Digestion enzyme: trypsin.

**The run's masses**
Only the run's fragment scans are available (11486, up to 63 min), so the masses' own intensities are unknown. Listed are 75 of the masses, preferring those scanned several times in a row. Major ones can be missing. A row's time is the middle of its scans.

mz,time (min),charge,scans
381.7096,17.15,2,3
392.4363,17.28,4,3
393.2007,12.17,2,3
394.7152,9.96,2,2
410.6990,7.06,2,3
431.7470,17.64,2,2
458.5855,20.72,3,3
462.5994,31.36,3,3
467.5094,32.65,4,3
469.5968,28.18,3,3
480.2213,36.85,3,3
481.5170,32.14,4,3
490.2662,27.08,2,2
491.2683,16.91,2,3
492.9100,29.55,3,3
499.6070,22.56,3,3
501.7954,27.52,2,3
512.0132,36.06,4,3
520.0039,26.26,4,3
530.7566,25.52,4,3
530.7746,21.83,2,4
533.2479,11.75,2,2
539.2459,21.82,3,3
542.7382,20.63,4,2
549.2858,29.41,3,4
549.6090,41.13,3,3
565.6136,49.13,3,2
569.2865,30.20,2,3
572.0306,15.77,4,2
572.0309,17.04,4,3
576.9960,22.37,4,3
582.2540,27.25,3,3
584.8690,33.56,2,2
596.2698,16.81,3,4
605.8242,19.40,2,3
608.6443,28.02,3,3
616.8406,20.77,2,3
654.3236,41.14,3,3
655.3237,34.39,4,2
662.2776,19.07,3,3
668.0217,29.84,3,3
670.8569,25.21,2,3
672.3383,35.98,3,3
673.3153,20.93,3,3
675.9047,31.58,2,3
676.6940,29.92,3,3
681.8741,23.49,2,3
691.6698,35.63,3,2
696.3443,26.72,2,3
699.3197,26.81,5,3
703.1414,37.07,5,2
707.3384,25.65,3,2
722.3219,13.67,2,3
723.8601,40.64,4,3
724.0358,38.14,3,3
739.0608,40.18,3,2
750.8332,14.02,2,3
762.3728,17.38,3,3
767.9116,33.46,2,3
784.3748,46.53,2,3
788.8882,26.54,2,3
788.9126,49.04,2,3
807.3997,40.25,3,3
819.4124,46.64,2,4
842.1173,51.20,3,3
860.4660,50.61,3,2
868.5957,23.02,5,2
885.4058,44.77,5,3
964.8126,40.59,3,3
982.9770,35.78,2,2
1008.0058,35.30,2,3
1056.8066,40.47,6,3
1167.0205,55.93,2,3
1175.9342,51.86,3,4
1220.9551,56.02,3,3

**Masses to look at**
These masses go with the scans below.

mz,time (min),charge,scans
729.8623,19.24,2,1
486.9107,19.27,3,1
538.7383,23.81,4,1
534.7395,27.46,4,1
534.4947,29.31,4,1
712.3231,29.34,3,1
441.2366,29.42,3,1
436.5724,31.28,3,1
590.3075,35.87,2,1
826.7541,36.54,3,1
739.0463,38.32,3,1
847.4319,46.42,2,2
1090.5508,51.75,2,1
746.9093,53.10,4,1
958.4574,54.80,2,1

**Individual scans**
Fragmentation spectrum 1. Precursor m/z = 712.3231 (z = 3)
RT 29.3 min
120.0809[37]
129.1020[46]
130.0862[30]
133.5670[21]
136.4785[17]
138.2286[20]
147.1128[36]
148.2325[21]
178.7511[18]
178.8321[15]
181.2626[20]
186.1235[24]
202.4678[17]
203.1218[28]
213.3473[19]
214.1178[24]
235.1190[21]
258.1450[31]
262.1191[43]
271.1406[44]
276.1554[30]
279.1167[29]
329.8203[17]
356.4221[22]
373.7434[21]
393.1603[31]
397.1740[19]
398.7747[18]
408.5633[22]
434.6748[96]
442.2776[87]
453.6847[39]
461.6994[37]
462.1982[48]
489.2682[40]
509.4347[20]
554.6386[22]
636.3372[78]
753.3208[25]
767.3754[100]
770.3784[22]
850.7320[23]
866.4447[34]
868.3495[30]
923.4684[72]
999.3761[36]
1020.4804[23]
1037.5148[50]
Putative peptide: DDKHEQDMVNGVMFNVEK
Estimated confidence: 99%
Fragment matches: y1 147.11 | y2 276.16 | y4 489.27 | y5 636.34 | y6 767.38 | y7 866.44 | y8 923.47 | y9 1037.51 | b6 753.32 | b7 868.35 | b7²⁺ 434.67 | b8 999.38 | y1-H2O 129.10 | y1-NH3 130.09 | y2-H2O 258.15 | y9-NH3 1020.48 | internal-VN-CO 186.12 | internal-VN 214.12 | internal-FN 262.12 | internal-VNG 271.14 | internal-MF 279.12 | internal-MFN 393.16 | imm F 120.08

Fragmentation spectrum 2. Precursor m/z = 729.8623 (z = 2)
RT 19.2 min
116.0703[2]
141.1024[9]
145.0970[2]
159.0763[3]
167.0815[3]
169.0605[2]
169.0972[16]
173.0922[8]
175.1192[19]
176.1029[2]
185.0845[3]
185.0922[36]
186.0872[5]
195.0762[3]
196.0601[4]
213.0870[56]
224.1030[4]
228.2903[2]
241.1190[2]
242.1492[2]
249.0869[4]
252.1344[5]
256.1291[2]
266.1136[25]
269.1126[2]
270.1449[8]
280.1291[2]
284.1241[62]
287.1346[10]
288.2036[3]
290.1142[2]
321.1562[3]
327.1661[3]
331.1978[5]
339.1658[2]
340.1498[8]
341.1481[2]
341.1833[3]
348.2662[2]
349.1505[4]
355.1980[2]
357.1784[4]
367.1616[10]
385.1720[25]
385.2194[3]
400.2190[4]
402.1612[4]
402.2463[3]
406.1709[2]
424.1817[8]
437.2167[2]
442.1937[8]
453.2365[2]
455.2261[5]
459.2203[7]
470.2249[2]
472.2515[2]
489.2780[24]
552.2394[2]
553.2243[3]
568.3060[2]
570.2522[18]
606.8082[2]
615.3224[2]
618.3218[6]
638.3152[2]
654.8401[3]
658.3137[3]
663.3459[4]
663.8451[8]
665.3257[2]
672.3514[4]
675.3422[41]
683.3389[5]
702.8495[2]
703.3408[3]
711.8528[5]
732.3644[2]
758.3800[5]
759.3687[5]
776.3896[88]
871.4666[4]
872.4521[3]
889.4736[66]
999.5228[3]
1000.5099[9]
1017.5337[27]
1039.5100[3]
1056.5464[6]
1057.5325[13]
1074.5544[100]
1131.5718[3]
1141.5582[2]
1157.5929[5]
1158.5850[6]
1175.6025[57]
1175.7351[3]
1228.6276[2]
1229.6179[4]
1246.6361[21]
Putative peptide: DPATGQLTGESNLR
Estimated confidence: 99%
Fragment matches: y1 175.12 | y2 288.20 | y3 402.25 | y4 489.28 | y5 618.32 | y6 675.34 | y7 776.39 | y8 889.47 | y9 1017.53 | y10 1074.55 | y11 1175.60 | y12 1246.64 | y13²⁺ 672.35 | b2 213.09 | b3 284.12 | b4 385.17 | b5 442.19 | b6 570.25 | b7 683.34 | y3-NH3 385.22 | y4-NH3 472.25 | y6-NH3 658.31 | y7-H2O 758.38 | y7-NH3 759.37 | y8-H2O 871.47 | y8-NH3 872.45 | y9-H2O 999.52 | y9-NH3 1000.51 | y10-H2O 1056.55 | y10-NH3 1057.53 | y11-H2O 1157.59 | y11-NH3 1158.59 | y12-H2O 1228.63 | y12-NH3 1229.62 | y13-H2O²⁺ 663.35 | b2-H2O 195.08 | b3-H2O 266.11 | b4-H2O 367.16 | b5-H2O 424.18 | b6-H2O 552.24 | b6-NH3 553.22 | b7-H2O 665.33 | a2 185.09 | a3 256.13 | a4 357.18 | internal-PA-CO 141.10 | internal-AT-CO 145.10 | internal-TG 159.08 | internal-PA 169.10 | internal-AT 173.09 | internal-GQ 186.09 | internal-QL 242.15 | internal-PAT-H2O 252.13 | internal-PAT 270.14 | internal-TGQ 287.13 | internal-PATG 327.17 | internal-TGQL 400.22 | internal-PATGQ 455.23 | internal-PATGQL 568.31

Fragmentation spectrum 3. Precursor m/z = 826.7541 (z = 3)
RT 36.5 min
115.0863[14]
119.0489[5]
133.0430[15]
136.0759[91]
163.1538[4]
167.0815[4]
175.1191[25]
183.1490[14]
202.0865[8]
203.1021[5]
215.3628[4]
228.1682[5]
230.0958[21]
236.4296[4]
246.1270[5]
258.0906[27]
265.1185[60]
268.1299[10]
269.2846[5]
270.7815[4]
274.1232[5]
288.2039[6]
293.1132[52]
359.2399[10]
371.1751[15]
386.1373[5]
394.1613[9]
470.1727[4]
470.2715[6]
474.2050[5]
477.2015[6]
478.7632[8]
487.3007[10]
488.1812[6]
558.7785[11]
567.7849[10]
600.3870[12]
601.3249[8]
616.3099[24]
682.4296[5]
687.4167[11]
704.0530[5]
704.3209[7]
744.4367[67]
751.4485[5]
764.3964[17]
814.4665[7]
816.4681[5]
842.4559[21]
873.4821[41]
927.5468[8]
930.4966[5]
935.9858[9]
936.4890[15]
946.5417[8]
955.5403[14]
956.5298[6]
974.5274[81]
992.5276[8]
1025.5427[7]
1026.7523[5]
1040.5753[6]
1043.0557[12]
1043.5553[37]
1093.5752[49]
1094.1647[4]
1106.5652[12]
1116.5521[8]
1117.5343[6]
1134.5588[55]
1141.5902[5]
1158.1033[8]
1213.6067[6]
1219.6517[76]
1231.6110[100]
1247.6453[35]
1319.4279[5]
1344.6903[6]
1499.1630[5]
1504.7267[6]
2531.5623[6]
Putative peptide: YETTIRPIC(cam)LPC(cam)TEGSIQALR
Estimated confidence: 99%
Fragment matches: y1 175.12 | y2 288.20 | y3 359.24 | y4 487.30 | y5 600.39 | y6 687.42 | y7 744.44 | y8 873.48 | y11 1231.61 | y11²⁺ 616.31 | y16²⁺ 935.99 | y17²⁺ 992.53 | y18²⁺ 1043.06 | y19²⁺ 1093.58 | y20²⁺ 1158.10 | b2 293.11 | b3 394.16 | b6 764.40 | b8 974.53 | b9 1134.56 | b9²⁺ 567.78 | b10 1247.65 | b11 1344.69 | b12 1504.73 | y4-NH3 470.27 | y11-H2O 1213.61 | b4-H2O 477.20 | b8-H2O 956.53 | b8-H2O²⁺ 478.76 | b9-H2O 1116.55 | b9-NH3 1117.53 | b9-H2O²⁺ 558.78 | a2 265.12 | a8 946.54 | a9 1106.57 | a10 1219.65 | internal-TT 203.10 | internal-PC(cam)-CO 230.10 | internal-IC(cam)-CO 246.13 | internal-PC(cam) 258.09 | internal-IC(cam) 274.12 | internal-PIC(cam) 371.18 | internal-PC(cam)TE 488.18 | imm C(cam) 133.04 | imm Y 136.08 | y16²⁺ 13C 936.49

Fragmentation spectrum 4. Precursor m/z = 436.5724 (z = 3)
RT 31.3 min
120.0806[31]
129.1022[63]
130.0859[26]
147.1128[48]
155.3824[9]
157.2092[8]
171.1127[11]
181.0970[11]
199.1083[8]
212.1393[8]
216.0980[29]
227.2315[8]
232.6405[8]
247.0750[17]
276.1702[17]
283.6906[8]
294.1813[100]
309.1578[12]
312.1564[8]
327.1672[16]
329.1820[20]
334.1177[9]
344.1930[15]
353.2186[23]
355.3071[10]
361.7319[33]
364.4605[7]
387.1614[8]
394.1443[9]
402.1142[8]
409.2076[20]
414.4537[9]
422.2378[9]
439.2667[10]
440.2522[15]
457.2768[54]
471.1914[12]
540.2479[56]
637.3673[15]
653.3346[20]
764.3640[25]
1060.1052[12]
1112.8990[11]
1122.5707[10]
Putative peptide: KSQLPTIMDFK
Estimated confidence: 99%
Fragment matches: y1 147.11 | y2 294.18 | y3 409.21 | y4 540.25 | y5 653.33 | y5²⁺ 327.17 | b3 344.19 | b4 457.28 | y1-H2O 129.10 | y1-NH3 130.09 | y2-H2O 276.17 | b2-NH3 199.11 | b4-H2O 439.27 | b4-NH3 440.25 | b6-H2O 637.37 | internal-SQ 216.10 | internal-MD 247.08 | internal-SQL 329.18 | internal-MDF 394.14 | imm F 120.08

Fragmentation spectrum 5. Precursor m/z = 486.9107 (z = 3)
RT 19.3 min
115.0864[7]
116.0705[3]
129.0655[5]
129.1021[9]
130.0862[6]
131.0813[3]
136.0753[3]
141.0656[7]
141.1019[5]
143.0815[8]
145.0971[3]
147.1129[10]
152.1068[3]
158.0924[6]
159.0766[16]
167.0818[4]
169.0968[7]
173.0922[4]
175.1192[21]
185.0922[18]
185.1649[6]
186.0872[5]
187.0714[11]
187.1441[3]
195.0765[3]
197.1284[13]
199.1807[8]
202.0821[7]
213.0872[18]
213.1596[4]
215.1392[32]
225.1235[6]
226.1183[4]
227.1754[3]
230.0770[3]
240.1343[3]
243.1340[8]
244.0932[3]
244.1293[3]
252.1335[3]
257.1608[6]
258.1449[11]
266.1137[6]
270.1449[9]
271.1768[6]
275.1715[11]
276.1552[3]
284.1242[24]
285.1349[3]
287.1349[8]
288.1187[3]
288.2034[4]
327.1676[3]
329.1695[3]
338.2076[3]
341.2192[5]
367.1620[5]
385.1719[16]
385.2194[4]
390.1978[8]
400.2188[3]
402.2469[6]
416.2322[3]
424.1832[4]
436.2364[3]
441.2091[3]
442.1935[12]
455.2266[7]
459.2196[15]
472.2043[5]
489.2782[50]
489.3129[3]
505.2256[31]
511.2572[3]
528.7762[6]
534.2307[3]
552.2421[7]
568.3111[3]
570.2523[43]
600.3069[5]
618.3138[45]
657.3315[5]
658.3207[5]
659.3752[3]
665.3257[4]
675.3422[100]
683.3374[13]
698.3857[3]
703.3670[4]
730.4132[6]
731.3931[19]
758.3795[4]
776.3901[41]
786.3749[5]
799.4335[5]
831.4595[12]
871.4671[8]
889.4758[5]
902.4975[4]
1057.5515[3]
Same neutral mass as scan 2, at another charge and at about the same time. Shared peaks include that scan's b7, y1, y2, y3, y4, y6, y7 and y8.
Putative peptide: DPATGQLTGESNLR
Estimated confidence: 99%
Fragment matches: y1 175.12 | y2 288.20 | y3 402.25 | y4 489.28 | y6 675.34 | y7 776.39 | y8 889.48 | b2 213.09 | b3 284.12 | b4 385.17 | b5 442.19 | b6 570.25 | b7 683.34 | y1-NH3 158.09 | y2-NH3 271.18 | y3-NH3 385.22 | y5-H2O 600.31 | y6-H2O 657.33 | y6-NH3 658.32 | y6-H2O²⁺ 329.17 | y7-H2O 758.38 | y8-H2O 871.47 | y8-H2O²⁺ 436.24 | y10-H2O²⁺ 528.78 | b2-H2O 195.08 | b3-H2O 266.11 | b4-H2O 367.16 | b5-H2O 424.18 | b6-H2O 552.24 | b7-H2O 665.33 | a2 185.09 | internal-TG-CO 131.08 | internal-TG-H2O 141.07 | internal-PA-CO 141.10 | internal-AT-CO 145.10 | internal-TG 159.08 | internal-PA 169.10 | internal-AT 173.09 | internal-GQ 186.09 | internal-GE 187.07 | internal-LT-CO 187.14 | internal-LT-H2O 197.13 | internal-SN 202.08 | internal-LT 215.14 | internal-PAT-H2O 252.13 | internal-PAT 270.14 | internal-TGQ 287.13 | internal-TGE 288.12 | internal-PATG 327.17 | internal-TGQL 400.22 | internal-PATGQ 455.23 | internal-PATGQL 568.31

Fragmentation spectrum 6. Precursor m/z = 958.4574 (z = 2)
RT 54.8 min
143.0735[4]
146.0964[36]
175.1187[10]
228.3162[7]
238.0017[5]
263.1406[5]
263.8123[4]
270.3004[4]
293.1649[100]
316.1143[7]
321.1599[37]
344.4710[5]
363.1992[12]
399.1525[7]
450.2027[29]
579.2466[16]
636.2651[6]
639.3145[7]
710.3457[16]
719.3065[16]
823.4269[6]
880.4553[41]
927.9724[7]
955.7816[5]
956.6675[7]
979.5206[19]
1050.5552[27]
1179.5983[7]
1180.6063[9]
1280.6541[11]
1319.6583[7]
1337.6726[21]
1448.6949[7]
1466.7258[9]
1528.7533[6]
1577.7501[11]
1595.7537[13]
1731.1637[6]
Putative peptide: (+26)-FFEEGTEAVGLAFESTR
Estimated confidence: 85%
Lower-ranked matches: something unlisted (confidence 15%)
Fragment matches: y1 175.12 | y3 363.20 | y5 639.31 | y6 710.35 | y7 823.43 | y8 880.46 | y9 979.52 | y10 1050.56 | y11 1179.60 | y12 1280.65 | y13 1337.67 | y14 1466.73 | y15 1595.75 | b2 321.16 | b3 450.20 | b4 579.25 | b5 636.27 | y13-H2O 1319.66 | y14-H2O 1448.69 | y15-H2O 1577.75 | b6-H2O 719.31 | a1 146.10 | a2 293.16 | internal-EEG 316.11 | y11 13C 1180.61

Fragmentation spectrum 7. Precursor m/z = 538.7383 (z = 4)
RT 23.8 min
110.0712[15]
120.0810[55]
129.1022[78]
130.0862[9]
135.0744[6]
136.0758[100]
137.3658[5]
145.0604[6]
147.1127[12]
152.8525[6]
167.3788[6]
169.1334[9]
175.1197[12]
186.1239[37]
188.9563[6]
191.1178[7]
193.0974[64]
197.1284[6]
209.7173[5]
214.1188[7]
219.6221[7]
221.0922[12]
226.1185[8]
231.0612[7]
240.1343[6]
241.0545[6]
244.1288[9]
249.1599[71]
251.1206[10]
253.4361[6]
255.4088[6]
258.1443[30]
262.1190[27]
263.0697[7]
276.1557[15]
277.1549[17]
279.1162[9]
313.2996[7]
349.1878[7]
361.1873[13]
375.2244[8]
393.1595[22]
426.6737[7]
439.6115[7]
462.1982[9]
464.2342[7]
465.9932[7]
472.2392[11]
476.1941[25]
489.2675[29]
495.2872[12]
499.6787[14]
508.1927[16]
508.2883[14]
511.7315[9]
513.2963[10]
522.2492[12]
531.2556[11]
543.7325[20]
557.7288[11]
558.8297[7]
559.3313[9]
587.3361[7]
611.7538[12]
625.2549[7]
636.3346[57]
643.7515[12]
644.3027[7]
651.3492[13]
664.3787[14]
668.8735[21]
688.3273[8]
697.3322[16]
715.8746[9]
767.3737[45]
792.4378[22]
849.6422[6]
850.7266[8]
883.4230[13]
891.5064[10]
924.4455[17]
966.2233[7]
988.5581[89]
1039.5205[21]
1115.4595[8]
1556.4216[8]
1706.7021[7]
Against scan 1, this peptide measures about 16.98 Da heavier. The peaks in common include that scan's y1, y2, y4, y5 and y6.
Putative peptide: DDKHEQDM(ox)VN(deam)GVMFNVEK
Estimated confidence: 90%
Fragment matches: y1 147.11 | y2 276.16 | y3 375.22 | y4 489.27 | y5 636.33 | y6 767.37 | b2 231.06 | b5 625.25 | b8²⁺ 508.19 | b9²⁺ 557.73 | b11²⁺ 643.75 | y1-H2O 129.10 | y1-NH3 130.09 | y2-H2O 258.14 | y4-NH3 472.24 | b8-NH3²⁺ 499.68 | internal-FNV 361.19 | internal-MFN 393.16 | imm H 110.07 | imm F 120.08

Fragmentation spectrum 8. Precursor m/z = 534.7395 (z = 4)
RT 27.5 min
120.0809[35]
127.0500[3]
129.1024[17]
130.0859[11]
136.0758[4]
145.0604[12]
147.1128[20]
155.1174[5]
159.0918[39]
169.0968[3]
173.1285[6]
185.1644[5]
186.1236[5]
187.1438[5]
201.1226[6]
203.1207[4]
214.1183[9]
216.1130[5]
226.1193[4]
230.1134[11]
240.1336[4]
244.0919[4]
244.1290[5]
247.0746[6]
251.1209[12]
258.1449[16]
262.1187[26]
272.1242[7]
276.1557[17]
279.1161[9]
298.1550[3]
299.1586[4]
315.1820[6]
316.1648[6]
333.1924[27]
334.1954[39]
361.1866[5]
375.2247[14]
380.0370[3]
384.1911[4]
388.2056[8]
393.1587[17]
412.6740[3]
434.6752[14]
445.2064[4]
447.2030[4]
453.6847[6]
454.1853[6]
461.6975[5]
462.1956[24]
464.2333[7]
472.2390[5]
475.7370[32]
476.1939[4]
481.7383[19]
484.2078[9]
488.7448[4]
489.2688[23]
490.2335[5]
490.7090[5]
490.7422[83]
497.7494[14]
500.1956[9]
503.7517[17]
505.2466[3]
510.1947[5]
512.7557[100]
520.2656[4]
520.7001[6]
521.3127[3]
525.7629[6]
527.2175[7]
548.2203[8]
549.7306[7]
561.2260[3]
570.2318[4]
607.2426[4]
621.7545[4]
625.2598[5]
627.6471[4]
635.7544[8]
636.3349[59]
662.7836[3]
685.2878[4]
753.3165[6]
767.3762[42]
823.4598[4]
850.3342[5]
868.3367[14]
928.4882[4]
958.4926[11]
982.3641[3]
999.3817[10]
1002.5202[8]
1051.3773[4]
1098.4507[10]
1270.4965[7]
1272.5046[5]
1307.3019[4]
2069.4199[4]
Against scan 1, the neutral mass is about 0.98 Da heavier. Shared peaks include that scan's b7, b7²⁺, b8, y1, y2, y4, y5 and y6.
Putative peptide: DDKHEQDMVN(deam)GVMFNVEK
Estimated confidence: 98%
Fragment matches: y1 147.11 | y2 276.16 | y3 375.22 | y4 489.27 | y5 636.33 | y6 767.38 | y6²⁺ 384.19 | b5 625.26 | b6 753.32 | b7 868.34 | b7²⁺ 434.68 | b8 999.38 | b8²⁺ 500.20 | b9 1098.45 | b9²⁺ 549.73 | b10²⁺ 607.24 | b11 1270.50 | b11²⁺ 635.75 | b12²⁺ 685.29 | y1-H2O 129.10 | y1-NH3 130.09 | y2-H2O 258.14 | y4-NH3 472.24 | b7-H2O 850.33 | b8-NH3 982.36 | internal-VN(deam)G 272.12 | internal-FNV 361.19 | internal-MFN 393.16 | internal-FNVE 490.23 | internal-HEQD 510.19 | imm F 120.08

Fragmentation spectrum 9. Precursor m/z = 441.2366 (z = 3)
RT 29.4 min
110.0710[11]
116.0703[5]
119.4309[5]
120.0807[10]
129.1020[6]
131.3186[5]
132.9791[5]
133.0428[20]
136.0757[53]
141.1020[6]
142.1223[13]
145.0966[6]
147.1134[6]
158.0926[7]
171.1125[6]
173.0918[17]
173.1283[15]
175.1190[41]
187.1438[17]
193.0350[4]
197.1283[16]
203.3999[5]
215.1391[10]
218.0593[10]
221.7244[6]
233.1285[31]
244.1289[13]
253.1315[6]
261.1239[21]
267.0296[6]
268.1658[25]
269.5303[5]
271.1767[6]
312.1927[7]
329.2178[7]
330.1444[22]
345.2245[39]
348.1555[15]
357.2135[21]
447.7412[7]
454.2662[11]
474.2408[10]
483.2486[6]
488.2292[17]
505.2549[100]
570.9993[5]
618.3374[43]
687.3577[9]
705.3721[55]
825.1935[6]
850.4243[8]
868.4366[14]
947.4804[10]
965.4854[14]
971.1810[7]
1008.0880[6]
Putative peptide: ITAAPYSLC(cam)GLR
Estimated confidence: 99%
Fragment matches: y1 175.12 | y3 345.22 | y4 505.25 | y4²⁺ 253.13 | y5 618.34 | y6 705.37 | y7 868.44 | y8 965.49 | y8²⁺ 483.25 | b2 215.14 | b4 357.21 | b5 454.27 | y1-NH3 158.09 | y2-NH3 271.18 | y4-NH3 488.23 | y6-H2O 687.36 | y7-H2O 850.42 | y8-H2O 947.48 | y8-H2O²⁺ 474.24 | b2-H2O 197.13 | b3-H2O 268.17 | a2 187.14 | a4 329.22 | internal-TA-CO 145.10 | internal-GL 171.11 | internal-TA 173.09 | internal-C(cam)G 218.06 | internal-PY-CO 233.13 | internal-TAA 244.13 | internal-PY 261.12 | internal-PYS-H2O 330.14 | internal-PYS 348.16 | imm C(cam) 133.04 | imm Y 136.08

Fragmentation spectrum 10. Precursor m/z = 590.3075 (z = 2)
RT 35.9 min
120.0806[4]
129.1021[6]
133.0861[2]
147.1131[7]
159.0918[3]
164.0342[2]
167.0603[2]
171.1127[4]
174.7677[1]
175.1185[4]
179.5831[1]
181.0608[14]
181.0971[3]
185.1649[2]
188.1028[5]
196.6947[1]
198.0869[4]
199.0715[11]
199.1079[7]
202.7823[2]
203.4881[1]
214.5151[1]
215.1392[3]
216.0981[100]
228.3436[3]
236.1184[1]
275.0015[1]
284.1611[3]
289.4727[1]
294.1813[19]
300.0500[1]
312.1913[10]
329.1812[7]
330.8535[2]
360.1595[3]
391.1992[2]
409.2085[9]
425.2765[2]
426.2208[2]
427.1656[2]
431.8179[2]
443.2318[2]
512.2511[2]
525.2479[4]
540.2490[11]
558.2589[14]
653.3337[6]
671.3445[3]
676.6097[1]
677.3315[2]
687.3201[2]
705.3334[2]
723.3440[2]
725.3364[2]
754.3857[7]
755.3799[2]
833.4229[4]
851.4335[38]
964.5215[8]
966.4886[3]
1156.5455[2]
Relative to scan 4, the neutral mass is about 128.09 Da lighter. Shared peaks include scan 4's y1, y2, y3, y4 and y5. Moved by the same mass: that scan's b3 to 216.10 (b2 here), b4 to 329.18 (b3 here).
Putative peptide: SQLPTIMDFK
Estimated confidence: 99%
Fragment matches: y1 147.11 | y2 294.18 | y3 409.21 | y4 540.25 | y5 653.33 | y6 754.39 | y7 851.43 | y7²⁺ 426.22 | y8 964.52 | b2 216.10 | b3 329.18 | y1-H2O 129.10 | y3-H2O 391.20 | y7-H2O 833.42 | b2-H2O 198.09 | b2-NH3 199.07 | a2 188.10 | internal-PT-CO 171.11 | internal-PT-H2O 181.10 | internal-PT 199.11 | internal-TI 215.14 | internal-LPT 312.19 | internal-IMD 360.16 | internal-LPTI 425.28 | internal-PTIM 443.23 | internal-PTIMD 558.26 | internal-PTIMDF 705.33 | imm F 120.08

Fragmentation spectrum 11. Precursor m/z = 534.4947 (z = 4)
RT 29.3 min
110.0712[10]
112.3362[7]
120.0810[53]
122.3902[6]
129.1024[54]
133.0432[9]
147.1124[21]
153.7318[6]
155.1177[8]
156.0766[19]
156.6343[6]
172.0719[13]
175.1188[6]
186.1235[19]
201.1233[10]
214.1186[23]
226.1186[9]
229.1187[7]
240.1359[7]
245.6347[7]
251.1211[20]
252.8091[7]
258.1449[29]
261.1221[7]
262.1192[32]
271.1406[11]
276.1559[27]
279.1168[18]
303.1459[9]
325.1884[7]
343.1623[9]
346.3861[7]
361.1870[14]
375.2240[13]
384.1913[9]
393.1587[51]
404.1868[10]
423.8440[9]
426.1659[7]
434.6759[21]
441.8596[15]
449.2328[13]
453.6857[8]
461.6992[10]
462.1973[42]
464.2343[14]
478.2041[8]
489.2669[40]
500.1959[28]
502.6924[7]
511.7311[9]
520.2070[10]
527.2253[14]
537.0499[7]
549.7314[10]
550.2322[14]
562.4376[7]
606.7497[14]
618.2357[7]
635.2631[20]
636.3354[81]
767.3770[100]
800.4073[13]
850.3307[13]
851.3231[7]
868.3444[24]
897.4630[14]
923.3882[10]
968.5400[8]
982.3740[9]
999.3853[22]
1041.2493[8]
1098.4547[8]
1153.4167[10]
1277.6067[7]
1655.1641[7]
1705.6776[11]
The same neutral mass as scan 1, in a different charge state and at about the same time. The peaks in common include scan 1's b7, b7²⁺, b8, y1, y2, y4, y5 and y6.
Putative peptide: DDKHEQDMVNGVMFNVEK
Estimated confidence: 99%
Fragment matches: y1 147.11 | y2 276.16 | y3 375.22 | y4 489.27 | y5 636.34 | y6 767.38 | y6²⁺ 384.19 | b7 868.34 | b7²⁺ 434.68 | b8 999.39 | b8²⁺ 500.20 | b9 1098.45 | b9²⁺ 549.73 | b10²⁺ 606.75 | b11²⁺ 635.26 | b11³⁺ 423.84 | y1-H2O 129.10 | y2-H2O 258.14 | b4-H2O 478.20 | b7-H2O 850.33 | b7-NH3 851.32 | b7-NH3²⁺ 426.17 | internal-NG 172.07 | internal-VN-CO 186.12 | internal-VE-CO 201.12 | internal-VN 214.12 | internal-VE 229.12 | internal-MF-CO 251.12 | internal-FN 262.12 | internal-VNG 271.14 | internal-MF 279.12 | internal-NVE 343.16 | internal-FNV 361.19 | internal-MFN 393.16 | imm H 110.07 | imm F 120.08

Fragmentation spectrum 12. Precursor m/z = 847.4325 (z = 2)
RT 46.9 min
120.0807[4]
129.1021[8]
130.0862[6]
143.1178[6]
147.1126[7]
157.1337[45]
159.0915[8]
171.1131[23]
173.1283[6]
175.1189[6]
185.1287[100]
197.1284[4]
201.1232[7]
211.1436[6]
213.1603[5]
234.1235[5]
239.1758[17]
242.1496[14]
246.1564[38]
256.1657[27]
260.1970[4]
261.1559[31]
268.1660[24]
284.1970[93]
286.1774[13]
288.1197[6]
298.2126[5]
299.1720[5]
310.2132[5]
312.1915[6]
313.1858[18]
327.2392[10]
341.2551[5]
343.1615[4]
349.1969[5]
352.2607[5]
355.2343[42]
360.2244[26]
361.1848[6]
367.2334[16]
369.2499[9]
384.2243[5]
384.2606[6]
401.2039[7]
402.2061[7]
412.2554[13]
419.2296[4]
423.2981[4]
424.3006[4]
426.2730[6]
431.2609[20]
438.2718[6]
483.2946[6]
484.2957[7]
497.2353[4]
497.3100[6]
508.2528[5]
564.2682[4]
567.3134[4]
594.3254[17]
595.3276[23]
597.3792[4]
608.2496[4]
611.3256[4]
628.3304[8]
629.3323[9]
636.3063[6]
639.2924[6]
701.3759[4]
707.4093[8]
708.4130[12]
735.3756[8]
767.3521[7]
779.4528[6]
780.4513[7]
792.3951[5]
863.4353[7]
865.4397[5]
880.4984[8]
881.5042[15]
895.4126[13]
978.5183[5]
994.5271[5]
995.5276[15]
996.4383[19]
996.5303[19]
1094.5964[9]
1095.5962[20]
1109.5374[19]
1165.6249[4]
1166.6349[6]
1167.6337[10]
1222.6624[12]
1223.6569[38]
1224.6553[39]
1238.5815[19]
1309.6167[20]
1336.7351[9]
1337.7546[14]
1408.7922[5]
Putative peptide: ALTVAELTQQMFDAR
Estimated confidence: 99%
Fragment matches: y1 175.12 | y2 246.16 | y3 361.18 | y4 508.25 | y5 639.29 | y6 767.35 | y7 895.41 | y9 1109.54 | y10 1238.58 | y11 1309.62 | b2 185.13 | b3 286.18 | b3-H2O 268.17 | b4-H2O 367.23 | b5-H2O 438.27 | b6-H2O 567.31 | a2 157.13 | internal-TVAE 401.20 | imm F 120.08

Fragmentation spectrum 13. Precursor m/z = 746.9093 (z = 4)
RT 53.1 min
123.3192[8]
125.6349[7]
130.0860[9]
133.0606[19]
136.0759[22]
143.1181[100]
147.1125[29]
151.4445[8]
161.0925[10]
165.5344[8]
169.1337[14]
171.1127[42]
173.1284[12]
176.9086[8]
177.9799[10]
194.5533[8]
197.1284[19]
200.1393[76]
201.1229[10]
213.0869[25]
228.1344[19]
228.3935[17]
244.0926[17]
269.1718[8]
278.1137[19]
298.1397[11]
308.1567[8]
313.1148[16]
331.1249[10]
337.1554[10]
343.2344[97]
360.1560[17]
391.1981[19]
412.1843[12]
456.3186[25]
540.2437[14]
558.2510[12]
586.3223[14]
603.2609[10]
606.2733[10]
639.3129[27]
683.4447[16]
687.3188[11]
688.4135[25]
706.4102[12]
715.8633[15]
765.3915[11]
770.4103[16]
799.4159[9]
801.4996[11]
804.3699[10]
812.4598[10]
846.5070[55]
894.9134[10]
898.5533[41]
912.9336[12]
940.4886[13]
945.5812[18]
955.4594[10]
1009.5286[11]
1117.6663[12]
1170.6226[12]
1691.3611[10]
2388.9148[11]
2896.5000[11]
Putative peptide: (cam)-AVDQSVLLMRPEAELSAATVYNLLPVK
Estimated confidence: 20%
Lower-ranked matches: AVD(cam)QSVLLMRPEAELSAATVYNLLPVK (confidence 15%); something unlisted (confidence 65%)
These differ only in where the modification sits.
Fragment matches (best match): y1 147.11 | y3 343.23 | y4 456.32 | y6 683.44 | y7 846.51 | y8 945.58 | y10 1117.67 | b2 228.13 | b5 558.25 | b7 770.41 | b10 1170.62 | y1-NH3 130.09 | b5-H2O 540.24 | b6-H2O 639.31 | a2 200.14 | internal-PEA 298.14 | internal-DQS-H2O 313.11 | internal-DQS 331.12 | internal-YNL 391.20 | imm Y 136.08

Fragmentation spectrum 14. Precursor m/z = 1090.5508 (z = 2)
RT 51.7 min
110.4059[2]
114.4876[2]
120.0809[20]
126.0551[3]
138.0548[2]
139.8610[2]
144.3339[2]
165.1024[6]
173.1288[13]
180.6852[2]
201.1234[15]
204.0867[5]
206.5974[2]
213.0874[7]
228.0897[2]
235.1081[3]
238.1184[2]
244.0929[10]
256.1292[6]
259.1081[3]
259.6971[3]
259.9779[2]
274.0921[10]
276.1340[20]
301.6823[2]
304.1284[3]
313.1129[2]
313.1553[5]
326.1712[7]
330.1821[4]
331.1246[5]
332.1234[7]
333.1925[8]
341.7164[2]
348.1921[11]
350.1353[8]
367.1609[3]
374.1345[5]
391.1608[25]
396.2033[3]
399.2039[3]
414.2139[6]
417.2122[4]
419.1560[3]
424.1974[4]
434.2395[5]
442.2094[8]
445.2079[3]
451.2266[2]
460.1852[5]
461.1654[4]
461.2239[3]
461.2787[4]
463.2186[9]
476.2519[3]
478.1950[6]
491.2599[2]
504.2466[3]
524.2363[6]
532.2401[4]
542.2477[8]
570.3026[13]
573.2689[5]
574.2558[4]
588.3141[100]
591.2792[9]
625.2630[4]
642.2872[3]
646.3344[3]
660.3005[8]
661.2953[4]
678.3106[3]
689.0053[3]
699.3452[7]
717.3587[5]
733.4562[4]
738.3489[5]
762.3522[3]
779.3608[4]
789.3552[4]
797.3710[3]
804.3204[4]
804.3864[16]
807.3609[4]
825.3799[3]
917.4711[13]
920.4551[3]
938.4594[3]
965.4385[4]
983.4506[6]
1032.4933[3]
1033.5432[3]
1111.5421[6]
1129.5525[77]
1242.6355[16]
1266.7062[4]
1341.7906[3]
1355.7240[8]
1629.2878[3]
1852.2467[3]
Putative peptide: SIFQDSFLIPDISEPGTWK
Estimated confidence: 99%
Fragment matches: y2 333.19 | y3 434.24 | y4 491.26 | y5 588.31 | y6 717.36 | y7 804.39 | y8 917.47 | y9 1032.49 | y10 1129.55 | y11 1242.64 | y12 1355.72 | b2 201.12 | b3 348.19 | b4 476.25 | b5 591.28 | b6 678.31 | b7 825.38 | b8 938.46 | y3-NH3 417.21 | y5-H2O 570.30 | y6-H2O 699.35 | y10-H2O 1111.54 | b3-H2O 330.18 | b5-H2O 573.27 | b5-NH3 574.26 | b6-H2O 660.30 | b7-H2O 807.36 | b8-H2O 920.46 | b9-H2O 1033.54 | a2 173.13 | internal-PD 213.09 | internal-SF 235.11 | internal-PGT-H2O 238.12 | internal-QD 244.09 | internal-PGT 256.13 | internal-FQ 276.13 | internal-QDS-H2O 313.11 | internal-IPD 326.17 | internal-QDS 331.12 | internal-DSF-H2O 332.12 | internal-DSF 350.14 | internal-FQD 391.16 | internal-PGTW 442.21 | internal-SFLI 461.28 | internal-DSFL 463.22 | internal-FQDS 478.20 | internal-IFQD 504.25 | internal-PDISE 542.25 | imm F 120.08

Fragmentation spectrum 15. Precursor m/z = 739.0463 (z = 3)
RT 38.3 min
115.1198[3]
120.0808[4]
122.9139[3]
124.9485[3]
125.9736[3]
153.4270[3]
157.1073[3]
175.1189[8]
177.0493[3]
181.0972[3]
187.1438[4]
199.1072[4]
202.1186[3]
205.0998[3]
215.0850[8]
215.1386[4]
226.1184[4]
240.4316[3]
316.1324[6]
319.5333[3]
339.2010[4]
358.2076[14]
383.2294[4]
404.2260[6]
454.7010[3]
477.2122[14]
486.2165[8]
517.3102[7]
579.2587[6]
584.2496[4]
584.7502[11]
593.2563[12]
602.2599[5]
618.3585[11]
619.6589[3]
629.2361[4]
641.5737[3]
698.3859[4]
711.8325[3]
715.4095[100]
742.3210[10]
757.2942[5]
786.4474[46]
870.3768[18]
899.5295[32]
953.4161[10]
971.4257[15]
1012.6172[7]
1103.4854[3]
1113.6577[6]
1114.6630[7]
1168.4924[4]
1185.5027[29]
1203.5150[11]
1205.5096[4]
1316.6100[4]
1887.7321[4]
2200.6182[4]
Putative peptide: LPQGC(cam)GEQTMTLLAPTLAASR
Estimated confidence: 98%
Fragment matches: y1 175.12 | y4 404.23 | y5 517.31 | y6 618.36 | y7 715.41 | y7²⁺ 358.21 | y8 786.45 | y9 899.53 | y10 1012.62 | y11 1113.66 | b3 339.20 | b7 742.32 | b8 870.38 | b9 971.43 | b11 1203.52 | b12 1316.61 | y1-H2O 157.11 | y7-NH3 698.39 | b9-H2O 953.42 | b11-H2O 1185.50 | internal-PT-H2O 181.10 | internal-TL-CO 187.14 | internal-PT 199.11 | internal-TL 215.14 | internal-PQ 226.12 | internal-LAPT 383.23 | internal-PQGC(cam)GE 629.24 | y11 13C 1114.66

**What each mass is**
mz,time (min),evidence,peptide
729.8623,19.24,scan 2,DPATGQLTGESNLR
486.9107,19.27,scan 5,DPATGQLTGESNLR
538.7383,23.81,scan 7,DDKHEQDM(ox)VN(deam)GVMFNVEK
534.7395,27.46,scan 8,DDKHEQDMVN(deam)GVMFNVEK
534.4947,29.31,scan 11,DDKHEQDMVNGVMFNVEK
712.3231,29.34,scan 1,DDKHEQDMVNGVMFNVEK
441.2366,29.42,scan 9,ITAAPYSLC(cam)GLR
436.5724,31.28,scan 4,KSQLPTIMDFK
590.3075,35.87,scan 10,SQLPTIMDFK
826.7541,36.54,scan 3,YETTIRPIC(cam)LPC(cam)TEGSIQALR
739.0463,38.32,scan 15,LPQGC(cam)GEQTMTLLAPTLAASR
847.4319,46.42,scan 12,ALTVAELTQQMFDAR
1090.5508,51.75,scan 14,SIFQDSFLIPDISEPGTWK
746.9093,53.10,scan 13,(cam)-AVDQSVLLMRPEAELSAATVYNLLPVK (only a guess)
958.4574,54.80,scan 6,(+26)-FFEEGTEAVGLAFESTR